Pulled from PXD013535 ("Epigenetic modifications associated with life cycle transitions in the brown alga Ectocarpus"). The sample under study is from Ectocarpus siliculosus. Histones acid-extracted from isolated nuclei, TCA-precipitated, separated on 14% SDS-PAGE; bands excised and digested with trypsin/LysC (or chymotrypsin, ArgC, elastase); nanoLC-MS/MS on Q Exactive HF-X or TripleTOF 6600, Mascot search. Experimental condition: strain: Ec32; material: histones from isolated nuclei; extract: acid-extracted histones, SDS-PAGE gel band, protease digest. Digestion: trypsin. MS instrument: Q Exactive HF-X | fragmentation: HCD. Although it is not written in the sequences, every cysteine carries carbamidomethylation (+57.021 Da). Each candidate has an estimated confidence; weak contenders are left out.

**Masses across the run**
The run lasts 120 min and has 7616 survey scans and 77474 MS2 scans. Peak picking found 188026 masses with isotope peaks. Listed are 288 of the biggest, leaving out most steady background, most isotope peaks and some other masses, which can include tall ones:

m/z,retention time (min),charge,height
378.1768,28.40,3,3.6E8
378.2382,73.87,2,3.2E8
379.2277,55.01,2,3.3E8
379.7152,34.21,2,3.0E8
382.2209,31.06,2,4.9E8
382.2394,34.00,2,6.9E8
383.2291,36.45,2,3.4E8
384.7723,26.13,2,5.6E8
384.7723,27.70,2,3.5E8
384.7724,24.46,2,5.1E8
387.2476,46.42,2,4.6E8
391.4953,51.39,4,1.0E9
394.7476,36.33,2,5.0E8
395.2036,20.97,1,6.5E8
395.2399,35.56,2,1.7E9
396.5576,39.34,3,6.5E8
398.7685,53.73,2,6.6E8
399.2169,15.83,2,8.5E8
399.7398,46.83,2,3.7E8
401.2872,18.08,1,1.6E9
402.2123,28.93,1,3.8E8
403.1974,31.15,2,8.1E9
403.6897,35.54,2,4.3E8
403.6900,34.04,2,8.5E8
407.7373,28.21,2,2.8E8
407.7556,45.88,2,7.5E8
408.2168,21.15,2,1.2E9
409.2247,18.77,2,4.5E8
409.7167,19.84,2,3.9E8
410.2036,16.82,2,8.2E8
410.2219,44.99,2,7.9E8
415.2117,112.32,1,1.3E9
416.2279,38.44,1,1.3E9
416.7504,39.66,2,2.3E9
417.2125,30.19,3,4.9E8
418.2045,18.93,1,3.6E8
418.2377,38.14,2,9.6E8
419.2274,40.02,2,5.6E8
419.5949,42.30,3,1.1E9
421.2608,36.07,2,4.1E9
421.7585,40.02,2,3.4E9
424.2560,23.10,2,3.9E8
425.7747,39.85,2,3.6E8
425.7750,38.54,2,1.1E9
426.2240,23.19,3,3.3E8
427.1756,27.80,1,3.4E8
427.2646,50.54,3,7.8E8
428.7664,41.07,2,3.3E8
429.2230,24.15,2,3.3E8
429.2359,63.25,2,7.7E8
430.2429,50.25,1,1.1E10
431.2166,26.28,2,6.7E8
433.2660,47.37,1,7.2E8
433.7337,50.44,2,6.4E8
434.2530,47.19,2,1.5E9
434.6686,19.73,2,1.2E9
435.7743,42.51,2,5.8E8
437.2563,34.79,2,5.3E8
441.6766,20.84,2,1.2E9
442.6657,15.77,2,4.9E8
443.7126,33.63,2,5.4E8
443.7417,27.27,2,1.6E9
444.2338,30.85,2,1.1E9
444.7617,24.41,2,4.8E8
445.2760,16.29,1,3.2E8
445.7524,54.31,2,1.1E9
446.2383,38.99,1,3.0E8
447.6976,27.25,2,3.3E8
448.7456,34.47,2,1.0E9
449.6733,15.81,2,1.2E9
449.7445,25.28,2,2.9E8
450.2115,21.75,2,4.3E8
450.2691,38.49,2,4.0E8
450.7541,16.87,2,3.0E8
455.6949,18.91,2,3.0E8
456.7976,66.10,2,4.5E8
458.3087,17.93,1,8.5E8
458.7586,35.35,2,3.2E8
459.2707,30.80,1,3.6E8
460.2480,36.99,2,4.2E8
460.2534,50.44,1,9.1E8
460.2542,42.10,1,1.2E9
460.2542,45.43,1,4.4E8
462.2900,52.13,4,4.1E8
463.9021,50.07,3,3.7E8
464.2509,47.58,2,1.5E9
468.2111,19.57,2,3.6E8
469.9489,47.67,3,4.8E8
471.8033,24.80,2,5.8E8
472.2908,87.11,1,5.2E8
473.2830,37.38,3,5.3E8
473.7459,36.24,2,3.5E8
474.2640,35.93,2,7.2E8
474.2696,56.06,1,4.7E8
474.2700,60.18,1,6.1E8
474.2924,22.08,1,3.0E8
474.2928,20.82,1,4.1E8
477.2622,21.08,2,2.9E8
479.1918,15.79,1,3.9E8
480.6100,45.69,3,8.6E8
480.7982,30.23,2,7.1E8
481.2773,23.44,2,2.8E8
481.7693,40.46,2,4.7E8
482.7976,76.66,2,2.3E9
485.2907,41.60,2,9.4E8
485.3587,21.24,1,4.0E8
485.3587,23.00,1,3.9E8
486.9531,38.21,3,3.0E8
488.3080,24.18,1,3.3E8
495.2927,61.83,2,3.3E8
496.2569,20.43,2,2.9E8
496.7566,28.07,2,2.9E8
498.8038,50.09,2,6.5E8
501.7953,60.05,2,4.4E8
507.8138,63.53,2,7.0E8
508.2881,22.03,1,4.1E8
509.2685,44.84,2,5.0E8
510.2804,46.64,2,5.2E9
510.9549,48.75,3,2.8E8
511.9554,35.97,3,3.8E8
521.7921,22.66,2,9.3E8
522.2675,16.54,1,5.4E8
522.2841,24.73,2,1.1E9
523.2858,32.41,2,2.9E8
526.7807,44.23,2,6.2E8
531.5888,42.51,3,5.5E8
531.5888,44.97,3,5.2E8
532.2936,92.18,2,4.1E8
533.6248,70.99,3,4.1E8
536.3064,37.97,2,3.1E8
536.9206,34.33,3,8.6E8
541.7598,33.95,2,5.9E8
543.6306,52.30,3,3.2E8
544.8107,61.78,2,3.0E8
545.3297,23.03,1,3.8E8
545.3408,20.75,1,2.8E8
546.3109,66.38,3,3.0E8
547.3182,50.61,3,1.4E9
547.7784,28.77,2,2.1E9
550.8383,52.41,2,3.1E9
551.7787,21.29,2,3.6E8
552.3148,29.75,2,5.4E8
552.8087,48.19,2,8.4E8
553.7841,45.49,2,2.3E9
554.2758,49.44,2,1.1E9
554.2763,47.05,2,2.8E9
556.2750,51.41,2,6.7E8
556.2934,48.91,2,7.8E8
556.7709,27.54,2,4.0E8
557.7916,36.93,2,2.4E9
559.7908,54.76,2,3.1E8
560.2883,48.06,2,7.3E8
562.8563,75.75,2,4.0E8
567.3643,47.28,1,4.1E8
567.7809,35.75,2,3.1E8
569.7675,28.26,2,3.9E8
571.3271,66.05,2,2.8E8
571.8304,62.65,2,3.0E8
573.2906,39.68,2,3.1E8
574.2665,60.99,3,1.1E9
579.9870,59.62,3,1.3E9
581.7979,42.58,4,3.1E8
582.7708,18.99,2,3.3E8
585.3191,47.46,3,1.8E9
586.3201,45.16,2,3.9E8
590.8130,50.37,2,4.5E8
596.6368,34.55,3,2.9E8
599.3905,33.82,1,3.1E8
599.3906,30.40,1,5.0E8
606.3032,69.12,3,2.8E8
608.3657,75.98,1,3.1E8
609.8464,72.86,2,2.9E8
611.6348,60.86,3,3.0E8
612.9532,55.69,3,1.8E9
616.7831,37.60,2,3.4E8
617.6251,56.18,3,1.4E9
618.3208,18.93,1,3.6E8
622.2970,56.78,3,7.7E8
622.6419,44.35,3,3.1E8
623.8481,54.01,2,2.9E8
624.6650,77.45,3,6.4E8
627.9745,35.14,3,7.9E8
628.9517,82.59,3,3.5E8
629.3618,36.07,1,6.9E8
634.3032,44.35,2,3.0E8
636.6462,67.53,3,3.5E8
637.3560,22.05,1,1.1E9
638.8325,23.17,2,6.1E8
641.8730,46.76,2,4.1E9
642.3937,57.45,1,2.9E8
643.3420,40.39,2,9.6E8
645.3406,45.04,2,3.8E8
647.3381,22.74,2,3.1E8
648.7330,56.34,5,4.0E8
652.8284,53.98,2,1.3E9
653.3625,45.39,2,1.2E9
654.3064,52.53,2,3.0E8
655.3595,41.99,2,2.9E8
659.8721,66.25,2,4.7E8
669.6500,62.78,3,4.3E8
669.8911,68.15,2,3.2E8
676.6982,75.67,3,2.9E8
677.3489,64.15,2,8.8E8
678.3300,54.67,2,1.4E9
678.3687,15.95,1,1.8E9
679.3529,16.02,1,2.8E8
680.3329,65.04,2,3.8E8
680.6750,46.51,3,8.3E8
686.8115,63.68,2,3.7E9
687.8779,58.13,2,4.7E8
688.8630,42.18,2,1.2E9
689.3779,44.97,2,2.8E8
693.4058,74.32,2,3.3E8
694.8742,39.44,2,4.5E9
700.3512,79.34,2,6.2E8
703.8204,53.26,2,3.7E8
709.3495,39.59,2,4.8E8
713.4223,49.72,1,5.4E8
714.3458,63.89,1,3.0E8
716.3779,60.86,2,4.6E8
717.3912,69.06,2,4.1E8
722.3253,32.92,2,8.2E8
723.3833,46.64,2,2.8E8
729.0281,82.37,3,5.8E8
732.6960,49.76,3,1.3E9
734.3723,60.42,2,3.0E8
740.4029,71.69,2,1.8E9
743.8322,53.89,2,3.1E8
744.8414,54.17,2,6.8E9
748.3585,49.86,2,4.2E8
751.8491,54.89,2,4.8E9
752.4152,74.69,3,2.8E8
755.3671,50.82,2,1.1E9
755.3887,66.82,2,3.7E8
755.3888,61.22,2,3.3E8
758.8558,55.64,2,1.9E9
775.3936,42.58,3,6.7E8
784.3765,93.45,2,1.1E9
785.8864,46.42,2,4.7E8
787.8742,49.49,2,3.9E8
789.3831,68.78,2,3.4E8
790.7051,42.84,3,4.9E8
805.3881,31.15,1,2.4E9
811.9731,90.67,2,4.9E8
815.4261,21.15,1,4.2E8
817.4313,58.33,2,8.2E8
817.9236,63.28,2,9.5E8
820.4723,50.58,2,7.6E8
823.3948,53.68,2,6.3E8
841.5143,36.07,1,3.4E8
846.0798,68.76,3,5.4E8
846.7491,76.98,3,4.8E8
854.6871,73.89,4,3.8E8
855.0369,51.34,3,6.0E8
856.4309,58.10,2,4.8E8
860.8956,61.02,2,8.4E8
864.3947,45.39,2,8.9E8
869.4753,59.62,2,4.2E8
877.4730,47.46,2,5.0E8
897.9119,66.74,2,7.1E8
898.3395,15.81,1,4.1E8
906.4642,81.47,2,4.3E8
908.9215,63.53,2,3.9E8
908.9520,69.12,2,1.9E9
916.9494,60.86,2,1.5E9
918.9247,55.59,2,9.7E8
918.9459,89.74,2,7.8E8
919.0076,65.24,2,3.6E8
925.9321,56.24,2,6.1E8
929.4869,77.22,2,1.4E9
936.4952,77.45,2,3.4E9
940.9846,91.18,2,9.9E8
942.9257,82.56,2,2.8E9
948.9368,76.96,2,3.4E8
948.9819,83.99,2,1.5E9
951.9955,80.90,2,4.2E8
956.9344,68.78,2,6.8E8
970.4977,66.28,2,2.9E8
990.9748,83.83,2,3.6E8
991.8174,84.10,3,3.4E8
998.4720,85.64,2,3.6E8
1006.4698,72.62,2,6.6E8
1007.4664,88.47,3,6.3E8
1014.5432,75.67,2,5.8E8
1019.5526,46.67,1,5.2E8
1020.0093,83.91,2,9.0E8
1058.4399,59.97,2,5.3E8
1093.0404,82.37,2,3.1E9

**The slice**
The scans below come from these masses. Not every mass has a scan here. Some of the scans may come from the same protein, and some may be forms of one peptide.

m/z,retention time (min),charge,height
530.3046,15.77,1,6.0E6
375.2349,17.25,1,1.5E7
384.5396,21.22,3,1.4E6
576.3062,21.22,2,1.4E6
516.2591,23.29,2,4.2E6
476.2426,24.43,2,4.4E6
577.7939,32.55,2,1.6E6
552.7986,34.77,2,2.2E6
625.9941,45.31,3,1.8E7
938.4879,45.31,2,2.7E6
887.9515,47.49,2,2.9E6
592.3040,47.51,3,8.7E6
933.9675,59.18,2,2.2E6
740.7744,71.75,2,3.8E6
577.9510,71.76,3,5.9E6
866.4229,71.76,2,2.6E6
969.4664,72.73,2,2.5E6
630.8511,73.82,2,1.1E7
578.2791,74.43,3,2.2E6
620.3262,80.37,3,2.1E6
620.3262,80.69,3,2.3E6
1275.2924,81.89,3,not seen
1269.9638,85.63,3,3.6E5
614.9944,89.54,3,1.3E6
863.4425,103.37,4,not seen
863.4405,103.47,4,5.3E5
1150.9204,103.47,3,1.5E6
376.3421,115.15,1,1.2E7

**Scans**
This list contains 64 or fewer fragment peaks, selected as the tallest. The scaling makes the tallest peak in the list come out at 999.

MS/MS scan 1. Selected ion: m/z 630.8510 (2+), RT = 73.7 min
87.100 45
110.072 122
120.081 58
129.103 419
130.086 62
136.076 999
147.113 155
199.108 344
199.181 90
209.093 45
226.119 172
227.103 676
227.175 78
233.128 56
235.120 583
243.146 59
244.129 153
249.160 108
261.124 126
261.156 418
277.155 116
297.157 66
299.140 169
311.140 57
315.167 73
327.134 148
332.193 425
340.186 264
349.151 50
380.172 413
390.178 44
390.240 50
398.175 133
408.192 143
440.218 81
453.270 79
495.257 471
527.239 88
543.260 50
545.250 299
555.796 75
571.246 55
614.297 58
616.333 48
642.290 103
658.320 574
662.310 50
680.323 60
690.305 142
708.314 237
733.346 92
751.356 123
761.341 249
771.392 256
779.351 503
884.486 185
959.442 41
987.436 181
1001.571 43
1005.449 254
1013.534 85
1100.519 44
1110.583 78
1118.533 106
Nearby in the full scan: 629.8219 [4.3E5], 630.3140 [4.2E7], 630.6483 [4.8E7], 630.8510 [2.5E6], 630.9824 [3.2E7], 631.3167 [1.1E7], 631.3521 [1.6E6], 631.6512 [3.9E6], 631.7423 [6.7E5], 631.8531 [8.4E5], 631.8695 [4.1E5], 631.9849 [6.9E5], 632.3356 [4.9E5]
Interpreted peaks: 1001.571: y8
Interpretation: TGTTEWLLLAR, probability 0.60
From: Uncharacterized protein (Esi_0041_0117, D8LMW4), if the peptide is right
Looks chimeric with: HPYFYAPELLYYANK, 3+, precursor 630.31. Ions: 147.113: y1, 235.120: b2, 261.156: y2, 332.193: y3, 495.257: y4, 545.250: b4, 658.320: y5, 708.314: b5, 779.351: b6, 884.486: y7, 1005.449: b8, 1013.534: y8, 1110.583: y9, 1118.533: b9

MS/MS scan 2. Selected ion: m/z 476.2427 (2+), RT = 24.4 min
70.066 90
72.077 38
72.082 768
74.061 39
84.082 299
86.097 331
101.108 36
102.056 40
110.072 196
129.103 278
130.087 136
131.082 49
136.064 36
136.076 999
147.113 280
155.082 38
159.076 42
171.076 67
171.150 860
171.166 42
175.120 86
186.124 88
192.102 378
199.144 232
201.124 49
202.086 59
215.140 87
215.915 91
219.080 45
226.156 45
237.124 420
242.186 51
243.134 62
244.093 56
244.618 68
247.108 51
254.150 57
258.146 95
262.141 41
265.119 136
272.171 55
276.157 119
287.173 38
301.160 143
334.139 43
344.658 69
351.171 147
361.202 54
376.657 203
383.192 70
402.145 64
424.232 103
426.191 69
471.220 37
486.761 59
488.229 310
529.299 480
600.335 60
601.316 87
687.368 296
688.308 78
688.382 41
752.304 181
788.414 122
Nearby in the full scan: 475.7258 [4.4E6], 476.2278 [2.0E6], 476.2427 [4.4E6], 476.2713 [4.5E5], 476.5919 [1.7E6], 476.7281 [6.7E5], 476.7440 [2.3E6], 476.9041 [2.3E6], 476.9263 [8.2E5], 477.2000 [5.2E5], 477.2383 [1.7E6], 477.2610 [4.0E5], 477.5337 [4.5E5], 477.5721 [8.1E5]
Interpreted peaks: 147.113: y1, 276.157: y2, 529.299: y5, 600.335: y6, 687.368: y7, 788.414: y8, 265.119: b2, 129.103: y1-H2O, 130.087: y1-NH3, 258.146: y2-H2O, 247.108: b2-H2O, 334.139: b3-H2O, 237.124: a2, 131.082: internal SA-CO, 155.082: internal PG, 159.076: internal SA, 254.150: internal PGV, 383.192: internal PGVE, 70.066: immonium P, 72.082: immonium V, 74.061: immonium T, 84.082: immonium K-NH3, 101.108: immonium K, 102.056: immonium E, 136.076: immonium Y
Interpretation: YTSAPGVEK, probability 0.99
From: Uncharacterized protein (Esi_0041_0117, D8LMW4)

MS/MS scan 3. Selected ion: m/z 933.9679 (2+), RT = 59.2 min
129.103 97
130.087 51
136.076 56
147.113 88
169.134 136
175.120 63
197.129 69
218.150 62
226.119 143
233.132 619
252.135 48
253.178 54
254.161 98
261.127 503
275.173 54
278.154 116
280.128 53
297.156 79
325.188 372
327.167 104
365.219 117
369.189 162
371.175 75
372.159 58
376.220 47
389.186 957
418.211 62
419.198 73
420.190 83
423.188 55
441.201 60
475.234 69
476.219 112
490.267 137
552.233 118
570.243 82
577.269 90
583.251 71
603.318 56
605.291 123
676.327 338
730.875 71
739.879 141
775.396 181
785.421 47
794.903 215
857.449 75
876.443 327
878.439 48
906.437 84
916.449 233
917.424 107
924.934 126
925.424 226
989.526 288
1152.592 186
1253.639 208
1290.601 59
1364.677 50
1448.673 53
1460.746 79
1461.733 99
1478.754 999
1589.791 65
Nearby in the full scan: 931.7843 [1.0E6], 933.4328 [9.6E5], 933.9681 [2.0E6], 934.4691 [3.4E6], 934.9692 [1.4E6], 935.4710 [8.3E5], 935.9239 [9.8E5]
Interpreted peaks: 147.113: y1, 218.150: y2, 275.173: y3, 376.220: y4, 490.267: y5, 605.291: y6, 676.327: y7, 775.396: y8, 876.443: y9, 989.526: y10, 1152.592: y11, 1253.639: y12, 1478.754: y14, 739.879: y14++, 261.127: b2, 389.186: b3, 129.103: y1-H2O, 130.087: y1-NH3, 1364.677: y13-NH3, 1460.746: y14-H2O, 1461.733: y14-NH3, 730.875: y14-H2O++, 1589.791: y15-NH3, 794.903: y15-H2O++, 197.129: b2-CH4SO, 325.188: b3-CH4SO, 371.175: b3-H2O, 372.159: b3-NH3, 233.132: a2, 226.119: internal QP, 327.167: internal PQT, 603.318: internal PQTYL, 136.076: immonium Y
Interpretation: M[Oxidation]IQPQTYLTVADNTGAK, probability 0.99
From: 50S ribosomal protein L14 (rpl14, D1J742)

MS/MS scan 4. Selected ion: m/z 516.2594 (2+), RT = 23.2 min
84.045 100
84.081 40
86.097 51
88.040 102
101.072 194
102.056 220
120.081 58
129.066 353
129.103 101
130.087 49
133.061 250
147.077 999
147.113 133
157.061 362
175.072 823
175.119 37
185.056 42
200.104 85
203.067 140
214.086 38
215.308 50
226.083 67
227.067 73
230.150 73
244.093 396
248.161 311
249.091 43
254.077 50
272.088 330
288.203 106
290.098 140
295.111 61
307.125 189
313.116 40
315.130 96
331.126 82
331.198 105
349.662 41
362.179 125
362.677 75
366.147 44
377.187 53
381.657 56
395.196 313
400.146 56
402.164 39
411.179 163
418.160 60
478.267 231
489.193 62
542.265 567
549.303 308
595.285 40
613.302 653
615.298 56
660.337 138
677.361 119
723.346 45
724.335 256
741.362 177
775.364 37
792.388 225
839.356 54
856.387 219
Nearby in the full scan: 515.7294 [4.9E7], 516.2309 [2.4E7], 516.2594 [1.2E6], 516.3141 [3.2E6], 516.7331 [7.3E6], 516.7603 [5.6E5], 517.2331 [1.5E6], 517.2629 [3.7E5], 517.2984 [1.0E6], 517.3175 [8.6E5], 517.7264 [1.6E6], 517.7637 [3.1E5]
Interpreted peaks: 147.113: y1, 248.161: y2, 542.265: b6, 129.103: y1-H2O, 130.087: y1-NH3, 230.150: y2-H2O, 101.072: a1, 84.045: immonium Q-NH3, 84.081: immonium K-NH3, 86.097: immonium L/I, 88.040: immonium D
Interpretation: QLADGGGAGGTK, probability 0.25
From: Assembly chaperone of rpl4 (Esi_0129_0047, D8LE28), if the peptide is right
Looks chimeric with: SSDQAFM[Oxidation]TK, 2+, precursor 515.73. Ions: 175.072: b2, 290.098: b3, 395.196: y3, 418.160: b4, 489.193: b5, 613.302: y5, 741.362: y6, 856.387: y7

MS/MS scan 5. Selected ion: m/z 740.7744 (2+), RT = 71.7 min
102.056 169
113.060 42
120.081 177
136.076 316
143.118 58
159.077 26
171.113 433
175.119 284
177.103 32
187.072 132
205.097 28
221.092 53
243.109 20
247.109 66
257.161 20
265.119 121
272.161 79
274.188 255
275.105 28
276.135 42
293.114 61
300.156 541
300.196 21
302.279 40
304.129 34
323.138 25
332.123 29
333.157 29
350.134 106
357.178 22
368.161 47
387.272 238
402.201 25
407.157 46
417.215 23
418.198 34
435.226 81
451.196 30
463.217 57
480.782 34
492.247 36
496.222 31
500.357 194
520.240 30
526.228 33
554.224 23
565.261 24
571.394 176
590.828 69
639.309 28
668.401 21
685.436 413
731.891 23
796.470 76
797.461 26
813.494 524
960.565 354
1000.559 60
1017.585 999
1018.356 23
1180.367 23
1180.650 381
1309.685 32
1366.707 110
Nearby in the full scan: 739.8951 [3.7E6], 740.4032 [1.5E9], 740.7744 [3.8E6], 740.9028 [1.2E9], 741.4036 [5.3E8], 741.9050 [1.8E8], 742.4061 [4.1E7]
Interpreted peaks: none
Interpretation: unknown
Part of the spectrum fits: LGEYGFQNALIVR, 2+, precursor 740.40. Ions: 171.113: b2, 175.119: y1, 274.188: y2, 300.156: b3, 387.272: y3, 463.217: b4, 500.357: y4, 520.240: b5, 571.394: y5, 685.436: y6, 813.494: y7, 960.565: y8, 1017.585: y9, 1180.650: y10, 1309.685: y11, 1366.707: y12

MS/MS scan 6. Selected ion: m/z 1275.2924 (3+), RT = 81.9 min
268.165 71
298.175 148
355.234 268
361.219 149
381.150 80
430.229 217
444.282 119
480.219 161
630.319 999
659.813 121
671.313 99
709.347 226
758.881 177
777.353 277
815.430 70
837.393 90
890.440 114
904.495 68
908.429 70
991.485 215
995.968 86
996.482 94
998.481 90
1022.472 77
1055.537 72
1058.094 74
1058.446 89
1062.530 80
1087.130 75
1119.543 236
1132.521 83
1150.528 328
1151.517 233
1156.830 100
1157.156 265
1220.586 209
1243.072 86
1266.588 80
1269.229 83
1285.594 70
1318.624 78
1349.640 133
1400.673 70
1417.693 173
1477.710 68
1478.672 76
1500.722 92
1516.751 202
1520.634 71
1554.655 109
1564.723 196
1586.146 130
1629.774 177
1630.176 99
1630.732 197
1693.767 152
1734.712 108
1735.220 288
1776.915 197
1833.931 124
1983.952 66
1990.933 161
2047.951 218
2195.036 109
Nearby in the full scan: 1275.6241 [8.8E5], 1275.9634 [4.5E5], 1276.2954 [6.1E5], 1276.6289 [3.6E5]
Interpreted peaks: 361.219: y3, 630.319: y6, 777.353: y7, 890.440: y8, 991.485: y9, 1062.530: y10, 1119.543: y11, 1220.586: y12, 1349.640: y13, 1477.710: y14, 1564.723: y15, 1693.767: y16, 1990.933: y19, 995.968: y19++, 2047.951: y20, 2195.036: y21, 381.150: b3, 480.219: b4, 837.393: b7, 908.429: b8, 1022.472: b9, 1150.528: b10, 1318.624: b12, 659.813: b12++, 1417.693: b13, 709.347: b13++, 1516.751: b14, 758.881: b14++, 815.430: b15++, 1776.915: b16, 1833.931: b17, 1500.722: y15-CH4SO, 1629.774: y16-CH4SO, 1983.952: y20-CH4SO, 1132.521: b10-H2O, 1400.673: b13-NH3, 268.165: internal PAV, 298.175: internal PSL, 671.313: internal PM[Oxidation]IANQ
Interpretation: EHNVPM[Oxidation]IANQPAVVLFGPSLESQETGATLM[Oxidation]PGDSVR, probability 0.98
From: Uncharacterized protein (Esi_0041_0117, D8LMW4)

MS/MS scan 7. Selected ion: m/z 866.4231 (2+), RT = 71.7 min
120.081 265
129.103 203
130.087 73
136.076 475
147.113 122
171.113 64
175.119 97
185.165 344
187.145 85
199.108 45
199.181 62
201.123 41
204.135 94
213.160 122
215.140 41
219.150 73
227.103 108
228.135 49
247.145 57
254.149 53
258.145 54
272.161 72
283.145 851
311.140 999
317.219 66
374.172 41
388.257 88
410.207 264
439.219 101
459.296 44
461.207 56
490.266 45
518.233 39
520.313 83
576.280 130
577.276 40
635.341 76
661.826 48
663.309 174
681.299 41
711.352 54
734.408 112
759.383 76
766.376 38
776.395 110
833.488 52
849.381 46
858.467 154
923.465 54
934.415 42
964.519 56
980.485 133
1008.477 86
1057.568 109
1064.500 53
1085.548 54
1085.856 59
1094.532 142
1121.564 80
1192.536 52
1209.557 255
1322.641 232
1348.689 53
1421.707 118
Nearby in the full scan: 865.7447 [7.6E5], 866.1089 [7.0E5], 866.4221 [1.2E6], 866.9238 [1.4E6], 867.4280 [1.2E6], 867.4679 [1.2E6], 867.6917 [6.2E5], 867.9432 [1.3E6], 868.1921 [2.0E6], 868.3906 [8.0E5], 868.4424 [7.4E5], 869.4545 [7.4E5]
Interpreted peaks: 147.113: y1, 439.219: y3, 576.280: y4, 663.309: y5, 776.395: y6, 923.465: y7, 980.485: y8, 1094.532: y9, 1209.557: y10, 1322.641: y11, 661.826: y11++, 1421.707: y12, 711.352: y12++, 311.140: b2, 410.207: b3, 129.103: y1-H2O, 130.087: y1-NH3, 258.145: y2-H2O, 1192.536: y10-NH3, 283.145: a2, 185.165: internal VL-CO, 201.123: internal LS, 213.160: internal VL, 219.150: internal FV-CO, 247.145: internal FV, 120.081: immonium F, 136.076: immonium Y
Interpretation: YFVLDNGFLSHYEK, probability 0.99
From: Uncharacterized protein (Esi_0041_0117, D8LMW4)
Looks chimeric with: VATINLINQFESQQK, 2+, precursor 866.97. Ions: 171.113: b2, 272.161: b3, 490.266: y4, 766.376: y6, 1008.477: y8, 1121.564: y9, 1348.689: y11

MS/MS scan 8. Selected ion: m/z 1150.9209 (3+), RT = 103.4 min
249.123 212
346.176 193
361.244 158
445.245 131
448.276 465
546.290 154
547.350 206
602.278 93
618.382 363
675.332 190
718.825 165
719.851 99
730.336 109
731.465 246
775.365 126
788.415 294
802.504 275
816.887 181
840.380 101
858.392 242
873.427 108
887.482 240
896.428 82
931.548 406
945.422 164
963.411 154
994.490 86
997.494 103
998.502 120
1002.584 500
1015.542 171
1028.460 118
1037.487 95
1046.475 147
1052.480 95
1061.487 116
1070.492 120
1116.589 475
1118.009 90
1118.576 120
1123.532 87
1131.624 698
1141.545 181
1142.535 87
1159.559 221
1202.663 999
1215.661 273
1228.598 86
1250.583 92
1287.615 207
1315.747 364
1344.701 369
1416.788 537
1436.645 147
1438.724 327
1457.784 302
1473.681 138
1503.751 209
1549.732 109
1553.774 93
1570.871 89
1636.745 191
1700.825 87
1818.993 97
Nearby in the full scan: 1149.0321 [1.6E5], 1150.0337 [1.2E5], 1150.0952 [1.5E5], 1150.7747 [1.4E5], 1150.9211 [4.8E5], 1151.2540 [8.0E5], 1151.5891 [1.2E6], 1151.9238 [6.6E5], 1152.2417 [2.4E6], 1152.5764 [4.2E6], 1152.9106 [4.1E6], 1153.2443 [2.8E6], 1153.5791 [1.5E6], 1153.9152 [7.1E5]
Interpreted peaks: 546.290: y5, 675.332: y6, 788.415: y7, 887.482: y8, 1015.542: y9, 1116.589: y10, 1215.661: y11, 1344.701: y12, 1457.784: y13, 1570.871: y14, 1503.751: y28++, 249.123: b2, 346.176: b3, 445.245: b4, 997.494: b19++, 1287.615: b13-H2O
Interpretation: TFPVPQAPHTGDGLFEGEIIEVTQVLENEGVK, probability 0.90
From: Uncharacterized protein (Esi_0041_0117, D8LMW4)

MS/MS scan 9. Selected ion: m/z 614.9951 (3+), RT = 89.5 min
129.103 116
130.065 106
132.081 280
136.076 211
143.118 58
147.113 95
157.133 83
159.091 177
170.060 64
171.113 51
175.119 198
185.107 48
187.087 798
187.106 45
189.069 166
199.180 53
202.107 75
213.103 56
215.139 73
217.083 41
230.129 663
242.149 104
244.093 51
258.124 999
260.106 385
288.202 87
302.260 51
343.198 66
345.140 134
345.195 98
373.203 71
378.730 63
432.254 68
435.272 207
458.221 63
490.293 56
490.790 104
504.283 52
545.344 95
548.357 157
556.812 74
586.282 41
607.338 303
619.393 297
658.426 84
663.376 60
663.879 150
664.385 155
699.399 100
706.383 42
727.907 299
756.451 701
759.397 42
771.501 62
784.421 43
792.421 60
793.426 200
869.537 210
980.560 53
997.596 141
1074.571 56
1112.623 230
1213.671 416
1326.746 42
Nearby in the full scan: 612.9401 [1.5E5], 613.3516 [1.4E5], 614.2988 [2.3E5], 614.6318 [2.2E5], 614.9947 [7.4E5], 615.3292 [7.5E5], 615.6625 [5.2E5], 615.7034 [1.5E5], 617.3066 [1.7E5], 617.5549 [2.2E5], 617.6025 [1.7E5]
Interpreted peaks: 175.119: y1, 288.202: y2, 435.272: y3, 548.357: y4, 619.393: y5, 756.451: y6, 378.730: y6++, 869.537: y7, 997.596: y8, 1112.623: y9, 556.812: y9++, 1213.671: y10, 607.338: y10++, 1326.746: y11, 663.879: y11++, 699.399: y12++, 727.907: y13++, 793.426: y14++, 258.124: b2, 980.560: y8-NH3, 490.790: y8-NH3++, 784.421: y14-H2O++, 230.129: a2, 189.069: internal MG, 215.139: internal IT, 217.083: internal TD, 242.149: internal QI, 244.093: internal DQ, 260.106: internal MGA, 343.198: internal GAIT, 345.140: internal TDQ, 458.221: internal ITDQ, 159.091: immonium W, 664.385: y11++ 13C
Interpretation: AWMGAITDQIHALFIR, probability 0.99
From: Uncharacterized protein (Esi_0041_0117, D8LMW4)

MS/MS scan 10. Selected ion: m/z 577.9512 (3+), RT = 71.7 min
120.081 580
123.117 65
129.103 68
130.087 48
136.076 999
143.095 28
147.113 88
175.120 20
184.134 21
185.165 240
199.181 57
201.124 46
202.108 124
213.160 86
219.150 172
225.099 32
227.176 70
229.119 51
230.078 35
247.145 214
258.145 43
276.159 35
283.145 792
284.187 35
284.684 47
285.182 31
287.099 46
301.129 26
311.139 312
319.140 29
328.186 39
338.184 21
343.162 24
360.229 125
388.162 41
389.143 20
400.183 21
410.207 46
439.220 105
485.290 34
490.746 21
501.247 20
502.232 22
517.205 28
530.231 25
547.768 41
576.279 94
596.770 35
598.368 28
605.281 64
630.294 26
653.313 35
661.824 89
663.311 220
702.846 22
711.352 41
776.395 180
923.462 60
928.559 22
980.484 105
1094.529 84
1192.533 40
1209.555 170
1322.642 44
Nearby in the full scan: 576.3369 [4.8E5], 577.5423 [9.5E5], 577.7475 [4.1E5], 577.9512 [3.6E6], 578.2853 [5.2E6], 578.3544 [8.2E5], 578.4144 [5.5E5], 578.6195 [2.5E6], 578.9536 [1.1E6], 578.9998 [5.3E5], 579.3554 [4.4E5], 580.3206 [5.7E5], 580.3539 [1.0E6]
Same neutral mass as scan 7, in a different charge state and at about the same time. Recurring here: scan 7's y6, y7, y8, y9, y10, y11, y11++ and y12++.
Interpreted peaks: 147.113: y1, 276.159: y2, 439.220: y3, 576.279: y4, 663.311: y5, 776.395: y6, 923.462: y7, 980.484: y8, 490.746: y8++, 1094.529: y9, 547.768: y9++, 1209.555: y10, 605.281: y10++, 1322.642: y11, 661.824: y11++, 711.352: y12++, 311.139: b2, 410.207: b3, 129.103: y1-H2O, 130.087: y1-NH3, 258.145: y2-H2O, 1192.533: y10-NH3, 596.770: y10-NH3++, 653.313: y11-NH3++, 702.846: y12-NH3++, 283.145: a2, 185.165: internal VL-CO, 201.124: internal LS, 213.160: internal VL, 219.150: internal FV-CO, 225.099: internal SH, 229.119: internal LD, 230.078: internal DN, 247.145: internal FV, 287.099: internal DNG, 301.129: internal HY, 319.140: internal NGF, 328.186: internal VLD, 338.184: internal LSH, 343.162: internal LDN, 360.229: internal FVL, 388.162: internal SHY, 400.183: internal LDNG, 501.247: internal LSHY, 517.205: internal SHYE, 120.081: immonium F, 136.076: immonium Y
Interpretation: YFVLDNGFLSHYEK, probability 0.99
From: Uncharacterized protein (Esi_0041_0117, D8LMW4)

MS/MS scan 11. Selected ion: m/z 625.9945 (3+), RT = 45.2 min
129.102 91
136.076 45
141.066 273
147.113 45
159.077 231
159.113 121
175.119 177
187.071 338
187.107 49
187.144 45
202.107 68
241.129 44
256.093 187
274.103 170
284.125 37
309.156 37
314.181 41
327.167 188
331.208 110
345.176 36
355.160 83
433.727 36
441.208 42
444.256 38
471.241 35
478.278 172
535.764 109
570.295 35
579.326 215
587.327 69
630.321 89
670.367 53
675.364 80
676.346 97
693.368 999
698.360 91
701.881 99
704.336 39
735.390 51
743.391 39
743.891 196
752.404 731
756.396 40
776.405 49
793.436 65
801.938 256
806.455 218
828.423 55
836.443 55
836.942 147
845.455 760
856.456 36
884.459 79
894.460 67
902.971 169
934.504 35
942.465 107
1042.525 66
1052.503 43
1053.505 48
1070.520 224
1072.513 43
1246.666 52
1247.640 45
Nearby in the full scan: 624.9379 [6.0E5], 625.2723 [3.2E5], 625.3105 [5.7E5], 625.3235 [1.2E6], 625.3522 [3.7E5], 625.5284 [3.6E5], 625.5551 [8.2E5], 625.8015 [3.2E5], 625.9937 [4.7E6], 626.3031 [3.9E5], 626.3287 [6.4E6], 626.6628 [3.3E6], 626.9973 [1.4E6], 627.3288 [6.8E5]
Interpreted peaks: 175.119: y1, 331.208: y3, 478.278: y4, 579.326: y5, 693.368: y6, 806.455: y7, 934.504: y8, 1246.666: y11, 701.881: y12++, 752.404: y13++, 801.938: y14++, 845.455: y15++, 902.971: y16++, 187.071: b2, 274.103: b3, 630.321: b6, 828.423: b8, 942.465: b9, 1070.520: b10, 535.764: b10++, 314.181: y3-NH3, 675.364: y6-H2O, 676.346: y6-NH3, 743.891: y13-NH3++, 836.443: y15-H2O++, 836.942: y15-NH3++, 894.460: y16-NH3++, 256.093: b3-H2O, 355.160: b4-H2O, 1052.503: b10-H2O, 1053.505: b10-NH3, 159.077: a2, 1042.525: a10, 159.113: internal SV-CO, 187.107: internal SV, 441.208: internal PTNQ, 444.256: internal SVTR
Interpretation: ADSVTRPTNQINTFGVR, probability 0.99
From: Uncharacterized protein (Esi_0041_0117, D8LMW4)

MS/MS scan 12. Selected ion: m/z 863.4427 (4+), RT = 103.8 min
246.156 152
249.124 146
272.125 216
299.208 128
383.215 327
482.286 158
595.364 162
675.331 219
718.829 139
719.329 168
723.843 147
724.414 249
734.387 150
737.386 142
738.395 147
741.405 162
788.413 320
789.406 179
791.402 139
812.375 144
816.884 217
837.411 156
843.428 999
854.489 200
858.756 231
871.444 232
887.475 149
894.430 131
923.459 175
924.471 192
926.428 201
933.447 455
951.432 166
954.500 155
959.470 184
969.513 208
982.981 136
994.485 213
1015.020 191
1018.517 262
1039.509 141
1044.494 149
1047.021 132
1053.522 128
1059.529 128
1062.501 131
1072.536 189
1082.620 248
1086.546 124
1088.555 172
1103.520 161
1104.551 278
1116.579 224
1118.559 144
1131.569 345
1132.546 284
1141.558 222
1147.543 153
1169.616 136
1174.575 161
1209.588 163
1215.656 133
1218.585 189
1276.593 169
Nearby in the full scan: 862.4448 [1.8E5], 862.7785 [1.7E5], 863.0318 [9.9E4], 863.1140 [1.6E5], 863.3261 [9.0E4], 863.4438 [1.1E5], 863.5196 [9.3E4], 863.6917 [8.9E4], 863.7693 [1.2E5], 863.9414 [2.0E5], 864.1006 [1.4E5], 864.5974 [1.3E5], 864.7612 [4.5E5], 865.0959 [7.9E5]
Same neutral mass as scan 8, in a different charge state and at about the same time. Shared peaks include scan 8's b2, y6, y7, y8, y10 and y11.
Interpreted peaks: 675.331: y6, 788.413: y7, 887.475: y8, 1116.579: y10, 1215.656: y11, 249.124: b2, 741.405: b7, 1118.559: b21++, 1218.585: b23++, 1059.529: b10-NH3, 1209.588: b23-H2O++
Interpretation: TFPVPQAPHTGDGLFEGEIIEVTQVLENEGVK, probability 0.90
From: Uncharacterized protein (Esi_0041_0117, D8LMW4)

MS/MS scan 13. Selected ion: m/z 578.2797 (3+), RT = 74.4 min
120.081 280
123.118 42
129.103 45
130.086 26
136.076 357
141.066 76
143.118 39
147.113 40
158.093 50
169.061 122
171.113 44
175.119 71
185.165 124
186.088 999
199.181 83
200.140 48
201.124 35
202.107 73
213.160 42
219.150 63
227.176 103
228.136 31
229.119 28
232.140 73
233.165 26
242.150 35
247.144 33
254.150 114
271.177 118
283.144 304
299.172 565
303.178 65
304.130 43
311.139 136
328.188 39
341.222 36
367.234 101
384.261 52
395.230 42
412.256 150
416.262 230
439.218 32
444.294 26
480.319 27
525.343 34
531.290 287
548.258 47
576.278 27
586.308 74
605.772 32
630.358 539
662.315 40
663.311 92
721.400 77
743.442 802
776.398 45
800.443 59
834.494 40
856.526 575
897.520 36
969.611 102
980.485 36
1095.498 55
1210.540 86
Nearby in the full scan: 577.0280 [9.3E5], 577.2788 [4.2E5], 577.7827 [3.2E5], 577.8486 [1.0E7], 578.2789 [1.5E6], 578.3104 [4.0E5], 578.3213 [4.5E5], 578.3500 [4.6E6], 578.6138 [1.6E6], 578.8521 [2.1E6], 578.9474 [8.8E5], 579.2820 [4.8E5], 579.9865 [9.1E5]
Compared with scan 10, this peptide measures about 0.99 Da heavier. Shared peaks include scan 10's b2, y1, y3, y4, y5, y6 and y8. Shifted by that mass, divided by the ion's charge: scan 10's y9++ to 548.258, y10 to 1210.540, y10++ to 605.772, y11++ to 662.315.
Interpreted peaks: 147.113: y1, 439.218: y3, 576.278: y4, 663.311: y5, 776.398: y6, 980.485: y8, 548.258: y9++, 1210.540: y10, 605.772: y10++, 662.315: y11++, 311.139: b2, 129.103: y1-H2O, 130.086: y1-NH3, 283.144: a2, 328.188: internal VLD, 120.081: immonium F, 136.076: immonium Y
Interpretation: YFVLDN[Deamidated]GFLSHYEK, probability 0.99
From: Uncharacterized protein (Esi_0041_0117, D8LMW4)

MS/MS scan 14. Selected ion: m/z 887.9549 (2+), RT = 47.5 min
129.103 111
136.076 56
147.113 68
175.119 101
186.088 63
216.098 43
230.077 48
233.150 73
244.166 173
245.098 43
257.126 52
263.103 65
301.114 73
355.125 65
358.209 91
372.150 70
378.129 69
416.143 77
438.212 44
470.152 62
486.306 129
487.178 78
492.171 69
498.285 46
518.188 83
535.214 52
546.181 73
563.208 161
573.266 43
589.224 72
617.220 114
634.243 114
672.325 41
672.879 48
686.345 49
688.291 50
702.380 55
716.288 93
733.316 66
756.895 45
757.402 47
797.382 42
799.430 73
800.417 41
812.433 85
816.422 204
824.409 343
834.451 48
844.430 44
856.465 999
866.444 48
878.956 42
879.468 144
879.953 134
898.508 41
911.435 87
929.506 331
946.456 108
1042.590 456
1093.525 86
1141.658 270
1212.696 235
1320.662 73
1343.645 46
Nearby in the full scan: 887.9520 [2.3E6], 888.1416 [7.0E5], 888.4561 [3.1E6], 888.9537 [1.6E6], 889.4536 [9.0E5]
Interpreted peaks: 147.113: y1, 244.166: y2, 358.209: y3, 486.306: y4, 702.380: y6, 816.422: y7, 929.506: y8, 1042.590: y9, 1141.658: y10, 1212.696: y11, 263.103: b2, 378.129: b3, 492.171: b4, 563.208: b5, 634.243: b6, 733.316: b7, 129.103: y1-H2O, 546.181: b5-NH3, 617.220: b6-NH3, 716.288: b7-NH3, 535.214: a5, 878.956: precursor-H2O++, 186.088: internal NA, 216.098: internal NT, 230.077: internal DN, 257.126: internal NAA, 301.114: internal DNA, 372.150: internal DNAA, 416.143: internal DDNA
Interpretation: FDDNAAVIINTDKNPK, probability 0.99
From: 50S ribosomal protein L14 (rpl14, D1J742)

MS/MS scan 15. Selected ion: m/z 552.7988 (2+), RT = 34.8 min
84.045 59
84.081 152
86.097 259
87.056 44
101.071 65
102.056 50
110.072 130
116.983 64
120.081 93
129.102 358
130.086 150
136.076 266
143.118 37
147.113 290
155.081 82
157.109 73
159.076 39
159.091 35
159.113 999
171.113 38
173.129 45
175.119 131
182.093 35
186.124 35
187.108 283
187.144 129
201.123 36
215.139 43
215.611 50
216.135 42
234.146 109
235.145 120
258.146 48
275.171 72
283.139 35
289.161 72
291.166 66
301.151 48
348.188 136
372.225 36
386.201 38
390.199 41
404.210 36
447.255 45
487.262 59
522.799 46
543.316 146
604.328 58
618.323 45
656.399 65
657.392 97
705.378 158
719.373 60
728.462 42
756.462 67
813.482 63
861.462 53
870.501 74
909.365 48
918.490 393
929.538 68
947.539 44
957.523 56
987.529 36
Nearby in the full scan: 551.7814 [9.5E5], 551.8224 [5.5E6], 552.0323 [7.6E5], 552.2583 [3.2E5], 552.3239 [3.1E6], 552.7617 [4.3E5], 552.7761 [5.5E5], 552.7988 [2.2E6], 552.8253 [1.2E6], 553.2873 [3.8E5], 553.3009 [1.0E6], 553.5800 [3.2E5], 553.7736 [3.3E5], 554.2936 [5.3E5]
Interpreted peaks: 147.113: y1, 275.171: y2, 404.210: y3, 604.328: y5, 705.378: y6, 861.462: y8, 918.490: y9, 187.108: b2, 301.151: b4, 129.102: y1-H2O, 130.086: y1-NH3, 258.146: y2-NH3, 386.201: y3-H2O, 283.139: b4-H2O, 159.113: a2, 216.135: a3, 173.129: internal VT-CO, 201.123: internal VT, 84.045: immonium E-H2O, 84.081: immonium K-NH3, 86.097: immonium L/I, 101.071: immonium Q, 102.056: immonium E
Interpretation: SVGGVTSLEQK, probability 0.99
From: Uncharacterized protein (Esi_0041_0117, D8LMW4)

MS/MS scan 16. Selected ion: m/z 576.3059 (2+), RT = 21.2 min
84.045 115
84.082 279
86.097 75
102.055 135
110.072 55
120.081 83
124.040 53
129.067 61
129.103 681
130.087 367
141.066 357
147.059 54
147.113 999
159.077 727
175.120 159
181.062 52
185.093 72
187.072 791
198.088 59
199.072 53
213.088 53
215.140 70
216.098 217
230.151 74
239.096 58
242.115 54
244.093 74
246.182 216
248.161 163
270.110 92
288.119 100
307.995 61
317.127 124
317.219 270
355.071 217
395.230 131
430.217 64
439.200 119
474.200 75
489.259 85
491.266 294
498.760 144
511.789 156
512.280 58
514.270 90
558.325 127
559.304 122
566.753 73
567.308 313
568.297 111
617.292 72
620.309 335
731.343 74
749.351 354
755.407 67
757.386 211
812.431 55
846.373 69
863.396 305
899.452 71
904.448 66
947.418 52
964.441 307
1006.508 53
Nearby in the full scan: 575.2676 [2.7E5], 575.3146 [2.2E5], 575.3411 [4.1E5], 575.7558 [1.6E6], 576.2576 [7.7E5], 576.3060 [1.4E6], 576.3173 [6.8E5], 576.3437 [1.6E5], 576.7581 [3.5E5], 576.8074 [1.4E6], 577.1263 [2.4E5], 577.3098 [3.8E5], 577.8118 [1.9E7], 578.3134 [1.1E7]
Interpreted peaks: 147.113: y1, 248.161: y2, 395.230: y3, 511.789: y8++, 757.386: b6, 904.448: b7, 129.103: y1-H2O, 130.087: y1-NH3, 230.151: y2-H2O, 102.055: a1, 215.140: a2, 567.308: precursor-H2O++, 84.045: immonium E-H2O, 84.082: immonium K-NH3, 86.097: immonium L/I, 120.081: immonium F
Interpretation: EIRDKDFTK, probability 0.99
From: 50S ribosomal protein L14 (rpl14, D1J742)

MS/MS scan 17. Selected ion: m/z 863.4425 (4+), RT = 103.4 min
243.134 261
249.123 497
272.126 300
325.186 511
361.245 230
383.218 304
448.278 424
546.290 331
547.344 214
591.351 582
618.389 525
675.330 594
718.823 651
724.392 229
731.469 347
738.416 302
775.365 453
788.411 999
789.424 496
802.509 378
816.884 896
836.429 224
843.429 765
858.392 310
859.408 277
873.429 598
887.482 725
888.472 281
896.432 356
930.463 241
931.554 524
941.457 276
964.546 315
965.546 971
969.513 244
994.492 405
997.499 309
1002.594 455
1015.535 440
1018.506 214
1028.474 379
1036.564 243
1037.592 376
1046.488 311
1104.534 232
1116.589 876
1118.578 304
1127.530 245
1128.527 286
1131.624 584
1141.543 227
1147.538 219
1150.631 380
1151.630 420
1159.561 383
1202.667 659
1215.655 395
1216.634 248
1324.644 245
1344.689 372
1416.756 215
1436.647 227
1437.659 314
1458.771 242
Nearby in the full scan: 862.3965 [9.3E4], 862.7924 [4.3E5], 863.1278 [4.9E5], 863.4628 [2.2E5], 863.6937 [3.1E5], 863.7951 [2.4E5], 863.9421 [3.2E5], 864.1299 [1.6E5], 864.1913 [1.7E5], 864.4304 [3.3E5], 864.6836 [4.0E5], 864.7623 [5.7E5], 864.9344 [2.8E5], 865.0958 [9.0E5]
The same neutral mass as scan 8, at another charge and at about the same time. Recurring here: that scan's y5, y6, y7, y8, y9, y10, y11 and y12.
Interpreted peaks: 546.290: y5, 675.330: y6, 788.411: y7, 887.482: y8, 1015.535: y9, 1116.589: y10, 1215.655: y11, 1344.689: y12, 249.123: b2, 997.499: b19++, 1159.561: b22-NH3++, 325.186: internal VPQ
Interpretation: TFPVPQAPHTGDGLFEGEIIEVTQVLENEGVK, probability 0.90
From: Uncharacterized protein (Esi_0041_0117, D8LMW4)
Looks chimeric with: AIGSGSEGAQSTLQEGYSDSLTLAEAEALAVSTLK, 4+, precursor 864.43. Ions: 361.245: y3, 448.278: y4, 547.344: y5, 731.469: y7, 858.392: b10, 1131.624: y11, 1202.667: y12

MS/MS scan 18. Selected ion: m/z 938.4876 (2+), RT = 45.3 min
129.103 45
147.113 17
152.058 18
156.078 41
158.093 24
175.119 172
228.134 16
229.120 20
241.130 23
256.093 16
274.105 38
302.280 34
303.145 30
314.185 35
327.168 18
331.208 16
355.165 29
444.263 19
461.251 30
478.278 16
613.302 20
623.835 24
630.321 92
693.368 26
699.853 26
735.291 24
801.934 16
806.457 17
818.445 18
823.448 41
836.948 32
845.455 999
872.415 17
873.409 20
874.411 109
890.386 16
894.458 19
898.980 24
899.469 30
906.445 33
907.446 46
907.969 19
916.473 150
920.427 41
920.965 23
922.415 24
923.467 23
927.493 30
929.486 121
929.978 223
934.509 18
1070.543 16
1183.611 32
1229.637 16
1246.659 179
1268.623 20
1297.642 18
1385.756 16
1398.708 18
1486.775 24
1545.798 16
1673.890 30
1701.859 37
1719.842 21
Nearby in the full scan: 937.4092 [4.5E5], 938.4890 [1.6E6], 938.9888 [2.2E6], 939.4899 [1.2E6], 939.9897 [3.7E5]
The same neutral mass as scan 11, in a different charge state and at about the same time. The peaks in common include scan 11's y3, y4, y6, y7, y8, y11, y14++ and y15++.
Interpreted peaks: 175.119: y1, 331.208: y3, 478.278: y4, 693.368: y6, 806.457: y7, 934.509: y8, 1246.659: y11, 623.835: y11++, 801.934: y14++, 845.455: y15++, 274.105: b3, 630.321: b6, 1183.611: b11, 1297.642: b12, 1398.708: b13, 699.853: b13++, 1701.859: b16, 158.093: y1-NH3, 314.185: y3-NH3, 461.251: y4-NH3, 1229.637: y11-NH3, 1486.775: y13-NH3, 836.948: y15-NH3++, 894.458: y16-NH3++, 256.093: b3-H2O, 355.165: b4-H2O, 613.302: b6-NH3, 929.486: precursor-H2O++, 929.978: precursor-NH3++, 228.134: internal IN
Interpretation: ADSVTRPTNQINTFGVR, probability 0.99
From: Uncharacterized protein (Esi_0041_0117, D8LMW4)

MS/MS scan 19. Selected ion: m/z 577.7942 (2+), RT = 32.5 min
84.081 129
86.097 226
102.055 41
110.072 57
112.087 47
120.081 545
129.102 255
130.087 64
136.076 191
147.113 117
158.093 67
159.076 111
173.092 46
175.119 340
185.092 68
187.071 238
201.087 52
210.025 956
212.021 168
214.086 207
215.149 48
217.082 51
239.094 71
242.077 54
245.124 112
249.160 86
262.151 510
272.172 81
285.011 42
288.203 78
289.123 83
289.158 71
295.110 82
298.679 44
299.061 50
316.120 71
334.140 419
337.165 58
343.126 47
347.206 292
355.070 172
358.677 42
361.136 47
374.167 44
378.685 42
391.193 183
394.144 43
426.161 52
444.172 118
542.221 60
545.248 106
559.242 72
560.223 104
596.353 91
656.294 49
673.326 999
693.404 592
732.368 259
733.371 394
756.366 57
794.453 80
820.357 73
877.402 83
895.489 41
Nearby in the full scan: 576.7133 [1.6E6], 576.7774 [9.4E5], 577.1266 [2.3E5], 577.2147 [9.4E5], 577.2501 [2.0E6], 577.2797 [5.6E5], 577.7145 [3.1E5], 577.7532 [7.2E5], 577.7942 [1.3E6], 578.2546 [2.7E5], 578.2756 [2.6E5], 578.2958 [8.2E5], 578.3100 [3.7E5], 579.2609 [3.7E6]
Interpreted peaks: 175.119: y1, 272.172: y2, 596.353: y5, 298.679: y5++, 693.404: y6, 347.206: y6++, 794.453: y7, 361.136: b4, 559.242: b6, 656.294: b7, 158.093: y1-NH3, 242.077: b3-H2O, 343.126: b4-H2O, 444.172: b5-H2O, 112.087: immonium R-NH3
Interpretation: GSDTTPPQVPR, probability 0.99
From: HECT-type E3 ubiquitin transferase (Esi_0534_0007, D7G3W3)

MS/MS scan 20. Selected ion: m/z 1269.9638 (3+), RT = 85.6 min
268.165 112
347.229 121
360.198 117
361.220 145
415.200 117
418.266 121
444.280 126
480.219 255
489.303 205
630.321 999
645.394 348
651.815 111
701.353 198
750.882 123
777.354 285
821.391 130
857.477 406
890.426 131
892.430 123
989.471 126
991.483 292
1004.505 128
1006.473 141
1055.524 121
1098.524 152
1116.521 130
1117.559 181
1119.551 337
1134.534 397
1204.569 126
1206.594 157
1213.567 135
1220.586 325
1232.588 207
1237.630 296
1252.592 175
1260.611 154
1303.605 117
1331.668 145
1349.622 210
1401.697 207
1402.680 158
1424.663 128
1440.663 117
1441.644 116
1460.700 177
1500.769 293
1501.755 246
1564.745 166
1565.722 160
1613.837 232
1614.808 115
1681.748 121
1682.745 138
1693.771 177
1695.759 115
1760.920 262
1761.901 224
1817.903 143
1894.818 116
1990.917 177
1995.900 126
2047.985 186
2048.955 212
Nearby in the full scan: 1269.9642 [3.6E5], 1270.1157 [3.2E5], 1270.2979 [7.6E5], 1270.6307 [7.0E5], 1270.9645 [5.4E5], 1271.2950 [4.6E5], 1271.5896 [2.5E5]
Against scan 6, this peptide measures about 15.99 Da lighter. Recurring here: that scan's y9, y11, y12, y13, y15, y16, y19 and y20. Moved by the same mass, divided by the ion's charge: that scan's b7 to 821.391, b8 to 892.430, b9 to 1006.473, b10 to 1134.534, b12++ to 651.815.
Interpreted peaks: 361.220: y3, 630.321: y6, 777.354: y7, 890.426: y8, 991.483: y9, 1119.551: y11, 1220.586: y12, 1349.622: y13, 1564.745: y15, 1693.771: y16, 1990.917: y19, 2047.985: y20, 480.219: b4, 821.391: b7, 892.430: b8, 1006.473: b9, 1134.534: b10, 651.815: b12++, 1401.697: b13, 701.353: b13++, 1500.769: b14, 750.882: b14++, 1613.837: b15, 1760.920: b16, 1817.903: b17, 1116.521: b10-H2O, 1213.567: b11-H2O, 268.165: internal PAV, 415.200: internal LM[Oxidation]PG
Interpretation: EHNVPMIANQPAVVLFGPSLESQETGATLM[Oxidation]PGDSVR, probability 0.98
From: Uncharacterized protein (Esi_0041_0117, D8LMW4)

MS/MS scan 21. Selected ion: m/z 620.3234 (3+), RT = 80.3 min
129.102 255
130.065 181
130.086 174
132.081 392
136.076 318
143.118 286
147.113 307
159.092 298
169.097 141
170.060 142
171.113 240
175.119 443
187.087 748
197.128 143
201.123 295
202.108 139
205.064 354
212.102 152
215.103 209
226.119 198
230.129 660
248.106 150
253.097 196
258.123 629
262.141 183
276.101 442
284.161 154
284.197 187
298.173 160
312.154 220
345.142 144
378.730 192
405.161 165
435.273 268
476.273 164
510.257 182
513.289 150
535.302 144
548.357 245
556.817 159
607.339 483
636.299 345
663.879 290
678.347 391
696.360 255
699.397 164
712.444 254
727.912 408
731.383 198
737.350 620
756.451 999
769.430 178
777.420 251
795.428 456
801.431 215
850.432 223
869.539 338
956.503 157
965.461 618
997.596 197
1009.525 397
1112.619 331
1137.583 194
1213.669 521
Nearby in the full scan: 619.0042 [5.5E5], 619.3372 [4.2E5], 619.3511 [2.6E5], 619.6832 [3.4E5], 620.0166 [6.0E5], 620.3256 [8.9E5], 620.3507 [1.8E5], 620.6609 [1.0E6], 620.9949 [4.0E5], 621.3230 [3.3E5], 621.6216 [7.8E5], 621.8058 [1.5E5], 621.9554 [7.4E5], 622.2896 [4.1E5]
Compared with scan 9, the neutral mass is about 15.98 Da heavier. Recurring here: scan 9's y8, y9, y9++, y10, y10++, y11++, y12++ and y13++. Shifted by that mass, divided by the ion's charge: scan 9's y14++ to 801.431.
Interpreted peaks: 175.119: y1, 435.273: y3, 548.357: y4, 756.451: y6, 378.730: y6++, 869.539: y7, 997.596: y8, 1112.619: y9, 556.817: y9++, 1213.669: y10, 607.339: y10++, 663.879: y11++, 699.397: y12++, 727.912: y13++, 801.431: y14++, 258.123: b2, 405.161: b3, 769.430: y14-CH4SO++, 230.129: a2, 276.101: internal M[Oxidation]GA, 345.142: internal TDQ, 159.092: immonium W
Interpretation: AWM[Oxidation]GAITDQIHALFIR, probability 0.99
From: Uncharacterized protein (Esi_0041_0117, D8LMW4)
Looks chimeric with: VPTPNVSVVDLTCTLDK, 3+, precursor 619.99. Ions: 147.113: y1, 197.128: b2, 262.141: y2, 476.273: y4, 636.299: y5, 737.350: y6, 850.432: y7, 965.461: y8

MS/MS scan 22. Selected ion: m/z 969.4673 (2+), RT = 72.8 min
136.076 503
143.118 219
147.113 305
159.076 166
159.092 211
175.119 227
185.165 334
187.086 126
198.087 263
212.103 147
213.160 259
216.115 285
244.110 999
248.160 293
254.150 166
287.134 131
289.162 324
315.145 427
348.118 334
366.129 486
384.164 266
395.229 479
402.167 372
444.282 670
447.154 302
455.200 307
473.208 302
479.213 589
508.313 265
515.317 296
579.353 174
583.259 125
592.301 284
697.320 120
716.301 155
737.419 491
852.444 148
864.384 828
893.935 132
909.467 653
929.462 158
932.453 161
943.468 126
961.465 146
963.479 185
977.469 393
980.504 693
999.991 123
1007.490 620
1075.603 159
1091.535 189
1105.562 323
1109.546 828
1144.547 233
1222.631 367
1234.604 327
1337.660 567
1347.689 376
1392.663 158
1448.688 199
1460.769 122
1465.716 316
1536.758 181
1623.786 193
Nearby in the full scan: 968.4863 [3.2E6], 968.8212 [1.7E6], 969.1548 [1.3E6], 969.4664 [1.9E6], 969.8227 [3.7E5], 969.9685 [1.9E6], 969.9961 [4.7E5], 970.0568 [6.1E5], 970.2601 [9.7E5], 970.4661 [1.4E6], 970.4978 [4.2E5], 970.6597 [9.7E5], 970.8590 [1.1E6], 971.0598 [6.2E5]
Interpreted peaks: 147.113: y1, 248.160: y2, 395.229: y3, 508.313: y4, 579.353: y5, 737.419: y7, 852.444: y8, 909.467: y9, 980.504: y10, 1109.546: y11, 1222.631: y12, 1337.660: y13, 1465.716: y14, 1536.758: y15, 1623.786: y16, 244.110: b2, 315.145: b3, 716.301: b7, 963.479: y10-NH3, 1091.535: y11-H2O, 1448.688: y14-NH3, 384.164: b4-H2O, 455.200: b5-H2O, 583.259: b6-H2O, 216.115: a2, 159.076: internal AS, 287.134: internal SAQ, 159.092: immonium W
Interpretation: GWASAQDIEAGDGTALFTK, probability 0.99
From: Uncharacterized protein (Esi_0041_0117, D8LMW4)
Looks chimeric with: DSYLILEKLPAEYDNR, 2+, precursor 969.99. Ions: 175.119: y1, 289.162: y2, 366.129: b3, 479.213: b4, 592.301: b5, 864.384: y7, 977.469: y8, 1075.603: b9, 1105.562: y9, 1234.604: y10, 1347.689: y11, 1460.769: y12

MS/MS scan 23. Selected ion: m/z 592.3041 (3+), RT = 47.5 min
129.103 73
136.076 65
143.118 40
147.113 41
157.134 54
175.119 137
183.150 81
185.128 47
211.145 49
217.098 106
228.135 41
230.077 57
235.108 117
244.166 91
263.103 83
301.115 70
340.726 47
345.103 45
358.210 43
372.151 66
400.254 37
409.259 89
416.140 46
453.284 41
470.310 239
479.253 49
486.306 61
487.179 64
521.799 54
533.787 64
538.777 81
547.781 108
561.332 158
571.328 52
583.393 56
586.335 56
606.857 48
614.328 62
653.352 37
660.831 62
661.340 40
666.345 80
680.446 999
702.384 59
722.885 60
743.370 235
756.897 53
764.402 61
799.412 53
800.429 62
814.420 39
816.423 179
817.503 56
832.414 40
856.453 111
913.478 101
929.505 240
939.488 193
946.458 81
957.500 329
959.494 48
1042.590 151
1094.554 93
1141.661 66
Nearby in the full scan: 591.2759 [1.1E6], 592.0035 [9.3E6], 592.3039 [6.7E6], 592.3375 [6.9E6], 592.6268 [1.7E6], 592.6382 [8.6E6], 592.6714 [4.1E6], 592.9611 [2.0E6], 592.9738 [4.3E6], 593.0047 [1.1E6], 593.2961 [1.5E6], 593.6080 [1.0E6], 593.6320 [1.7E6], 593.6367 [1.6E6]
The same neutral mass as scan 14, in a different charge state and at about the same time. Shared peaks include scan 14's y2, y3, y4, y6, y7, y8, y9 and y10.
Interpreted peaks: 147.113: y1, 244.166: y2, 358.210: y3, 486.306: y4, 702.384: y6, 816.423: y7, 929.505: y8, 1042.590: y9, 521.799: y9++, 1141.661: y10, 571.328: y10++, 606.857: y11++, 814.420: y15++, 263.103: b2, 959.494: b9, 129.103: y1-H2O, 235.108: a2, 301.115: internal DNA, 345.103: internal DDN, 372.151: internal DNAA, 416.140: internal DDNA
Interpretation: FDDNAAVIINTDKNPK, probability 0.99
From: 50S ribosomal protein L14 (rpl14, D1J742)
Looks chimeric with: REQSLELTHPLPVVR, 3+, precursor 592.00. Ions: 175.119: y1, 470.310: y4, 583.393: y5, 614.328: b5, 680.446: y6, 743.370: b6, 817.503: y7, 856.453: b7, 957.500: b8

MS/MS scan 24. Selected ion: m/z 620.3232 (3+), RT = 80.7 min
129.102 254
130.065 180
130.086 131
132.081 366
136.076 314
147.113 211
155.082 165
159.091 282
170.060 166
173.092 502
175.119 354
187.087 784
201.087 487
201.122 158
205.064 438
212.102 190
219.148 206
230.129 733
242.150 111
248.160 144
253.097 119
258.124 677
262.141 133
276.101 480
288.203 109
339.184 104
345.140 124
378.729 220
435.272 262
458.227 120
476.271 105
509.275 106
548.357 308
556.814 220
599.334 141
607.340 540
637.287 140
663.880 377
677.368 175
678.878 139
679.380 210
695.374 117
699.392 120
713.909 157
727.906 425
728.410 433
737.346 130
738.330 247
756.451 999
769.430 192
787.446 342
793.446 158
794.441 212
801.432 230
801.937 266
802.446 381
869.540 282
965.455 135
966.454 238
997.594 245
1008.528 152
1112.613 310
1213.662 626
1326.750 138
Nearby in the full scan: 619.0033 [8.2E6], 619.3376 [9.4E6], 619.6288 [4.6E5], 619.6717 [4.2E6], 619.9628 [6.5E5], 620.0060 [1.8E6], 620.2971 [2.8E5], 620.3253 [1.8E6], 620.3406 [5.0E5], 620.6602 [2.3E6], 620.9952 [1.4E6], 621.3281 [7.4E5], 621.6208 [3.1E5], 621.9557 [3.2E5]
The same precursor as scan 21 and at about the same time. The peaks in common include scan 21's y9, y9++, y10, y10++, y11++, y12++, y13++ and y14++.
Interpreted peaks: 175.119: y1, 288.203: y2, 435.272: y3, 548.357: y4, 756.451: y6, 378.729: y6++, 869.540: y7, 997.594: y8, 1112.613: y9, 556.814: y9++, 1213.662: y10, 607.340: y10++, 1326.750: y11, 663.880: y11++, 699.392: y12++, 727.906: y13++, 801.432: y14++, 258.124: b2, 769.430: y14-CH4SO++, 230.129: a2, 205.064: internal M[Oxidation]G, 242.150: internal QI, 276.101: internal M[Oxidation]GA, 345.140: internal TDQ, 458.227: internal ITDQ, 159.091: immonium W, 728.410: y13++ 13C, 801.937: y14++ 13C, 802.446: y14++ 13C2
Interpretation: AWM[Oxidation]GAITDQIHALFIR, probability 0.99
From: Uncharacterized protein (Esi_0041_0117, D8LMW4)

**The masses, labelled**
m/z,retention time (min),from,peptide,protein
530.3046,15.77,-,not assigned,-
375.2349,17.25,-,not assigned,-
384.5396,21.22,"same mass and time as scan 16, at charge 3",EIRDKDFTK,rpl14
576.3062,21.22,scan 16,EIRDKDFTK,rpl14
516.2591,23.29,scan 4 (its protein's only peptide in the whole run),QLADGGGAGGTK (only a guess),"Assembly chaperone of rpl4 (D8LE28), if the peptide is right (rests on one peptide)"
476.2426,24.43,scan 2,YTSAPGVEK,Uncharacterized protein (D8LMW4)
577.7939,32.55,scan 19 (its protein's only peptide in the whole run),GSDTTPPQVPR,HECT-type E3 ubiquitin transferase (D7G3W3) (rests on one peptide)
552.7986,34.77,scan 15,SVGGVTSLEQK,Uncharacterized protein (D8LMW4)
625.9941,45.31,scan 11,ADSVTRPTNQINTFGVR,Uncharacterized protein (D8LMW4)
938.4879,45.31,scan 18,ADSVTRPTNQINTFGVR,Uncharacterized protein (D8LMW4)
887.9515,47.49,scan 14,FDDNAAVIINTDKNPK,rpl14
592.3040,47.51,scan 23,FDDNAAVIINTDKNPK,rpl14
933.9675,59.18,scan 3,M[Oxidation]IQPQTYLTVADNTGAK,rpl14
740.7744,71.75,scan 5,not assigned,-
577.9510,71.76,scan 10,YFVLDNGFLSHYEK,Uncharacterized protein (D8LMW4)
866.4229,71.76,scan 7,YFVLDNGFLSHYEK,Uncharacterized protein (D8LMW4)
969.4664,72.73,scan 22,GWASAQDIEAGDGTALFTK,Uncharacterized protein (D8LMW4)
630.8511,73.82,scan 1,TGTTEWLLLAR (uncertain),"Uncharacterized protein (D8LMW4), if the peptide is right"
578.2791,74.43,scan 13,YFVLDN[Deamidated]GFLSHYEK,Uncharacterized protein (D8LMW4)
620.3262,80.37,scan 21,AWM[Oxidation]GAITDQIHALFIR,Uncharacterized protein (D8LMW4)
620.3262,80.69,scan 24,AWM[Oxidation]GAITDQIHALFIR,Uncharacterized protein (D8LMW4)
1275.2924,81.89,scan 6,EHNVPM[Oxidation]IANQPAVVLFGPSLESQETGATLM[Oxidation]PGDSVR,Uncharacterized protein (D8LMW4)
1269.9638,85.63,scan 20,EHNVPMIANQPAVVLFGPSLESQETGATLM[Oxidation]PGDSVR,Uncharacterized protein (D8LMW4)
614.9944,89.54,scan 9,AWMGAITDQIHALFIR,Uncharacterized protein (D8LMW4)
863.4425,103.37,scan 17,TFPVPQAPHTGDGLFEGEIIEVTQVLENEGVK,Uncharacterized protein (D8LMW4)
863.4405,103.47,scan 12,TFPVPQAPHTGDGLFEGEIIEVTQVLENEGVK,Uncharacterized protein (D8LMW4)
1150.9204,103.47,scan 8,TFPVPQAPHTGDGLFEGEIIEVTQVLENEGVK,Uncharacterized protein (D8LMW4)
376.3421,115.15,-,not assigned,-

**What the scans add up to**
- Scans 2, 6, 7, 8, 9, 10, 11, 12, 13, 15, 17, 18, 20, 21, 22 and 24: 8 peptides of Uncharacterized protein (Esi_0041_0117, D8LMW4). These scans cover residues 182-192, 1146-1159, 1175-1191, 1209-1224, 1257-1288, 1297-1315, 1326-1361 and 1366-1374 of its 1408 residues. Scan 1 may belong here too.
- Scans 3, 14, 16 and 23: 3 peptides of 50S ribosomal protein L14 (rpl14, D1J742). These scans cover residues 1-17, 78-93 and 104-112 of its 121 residues.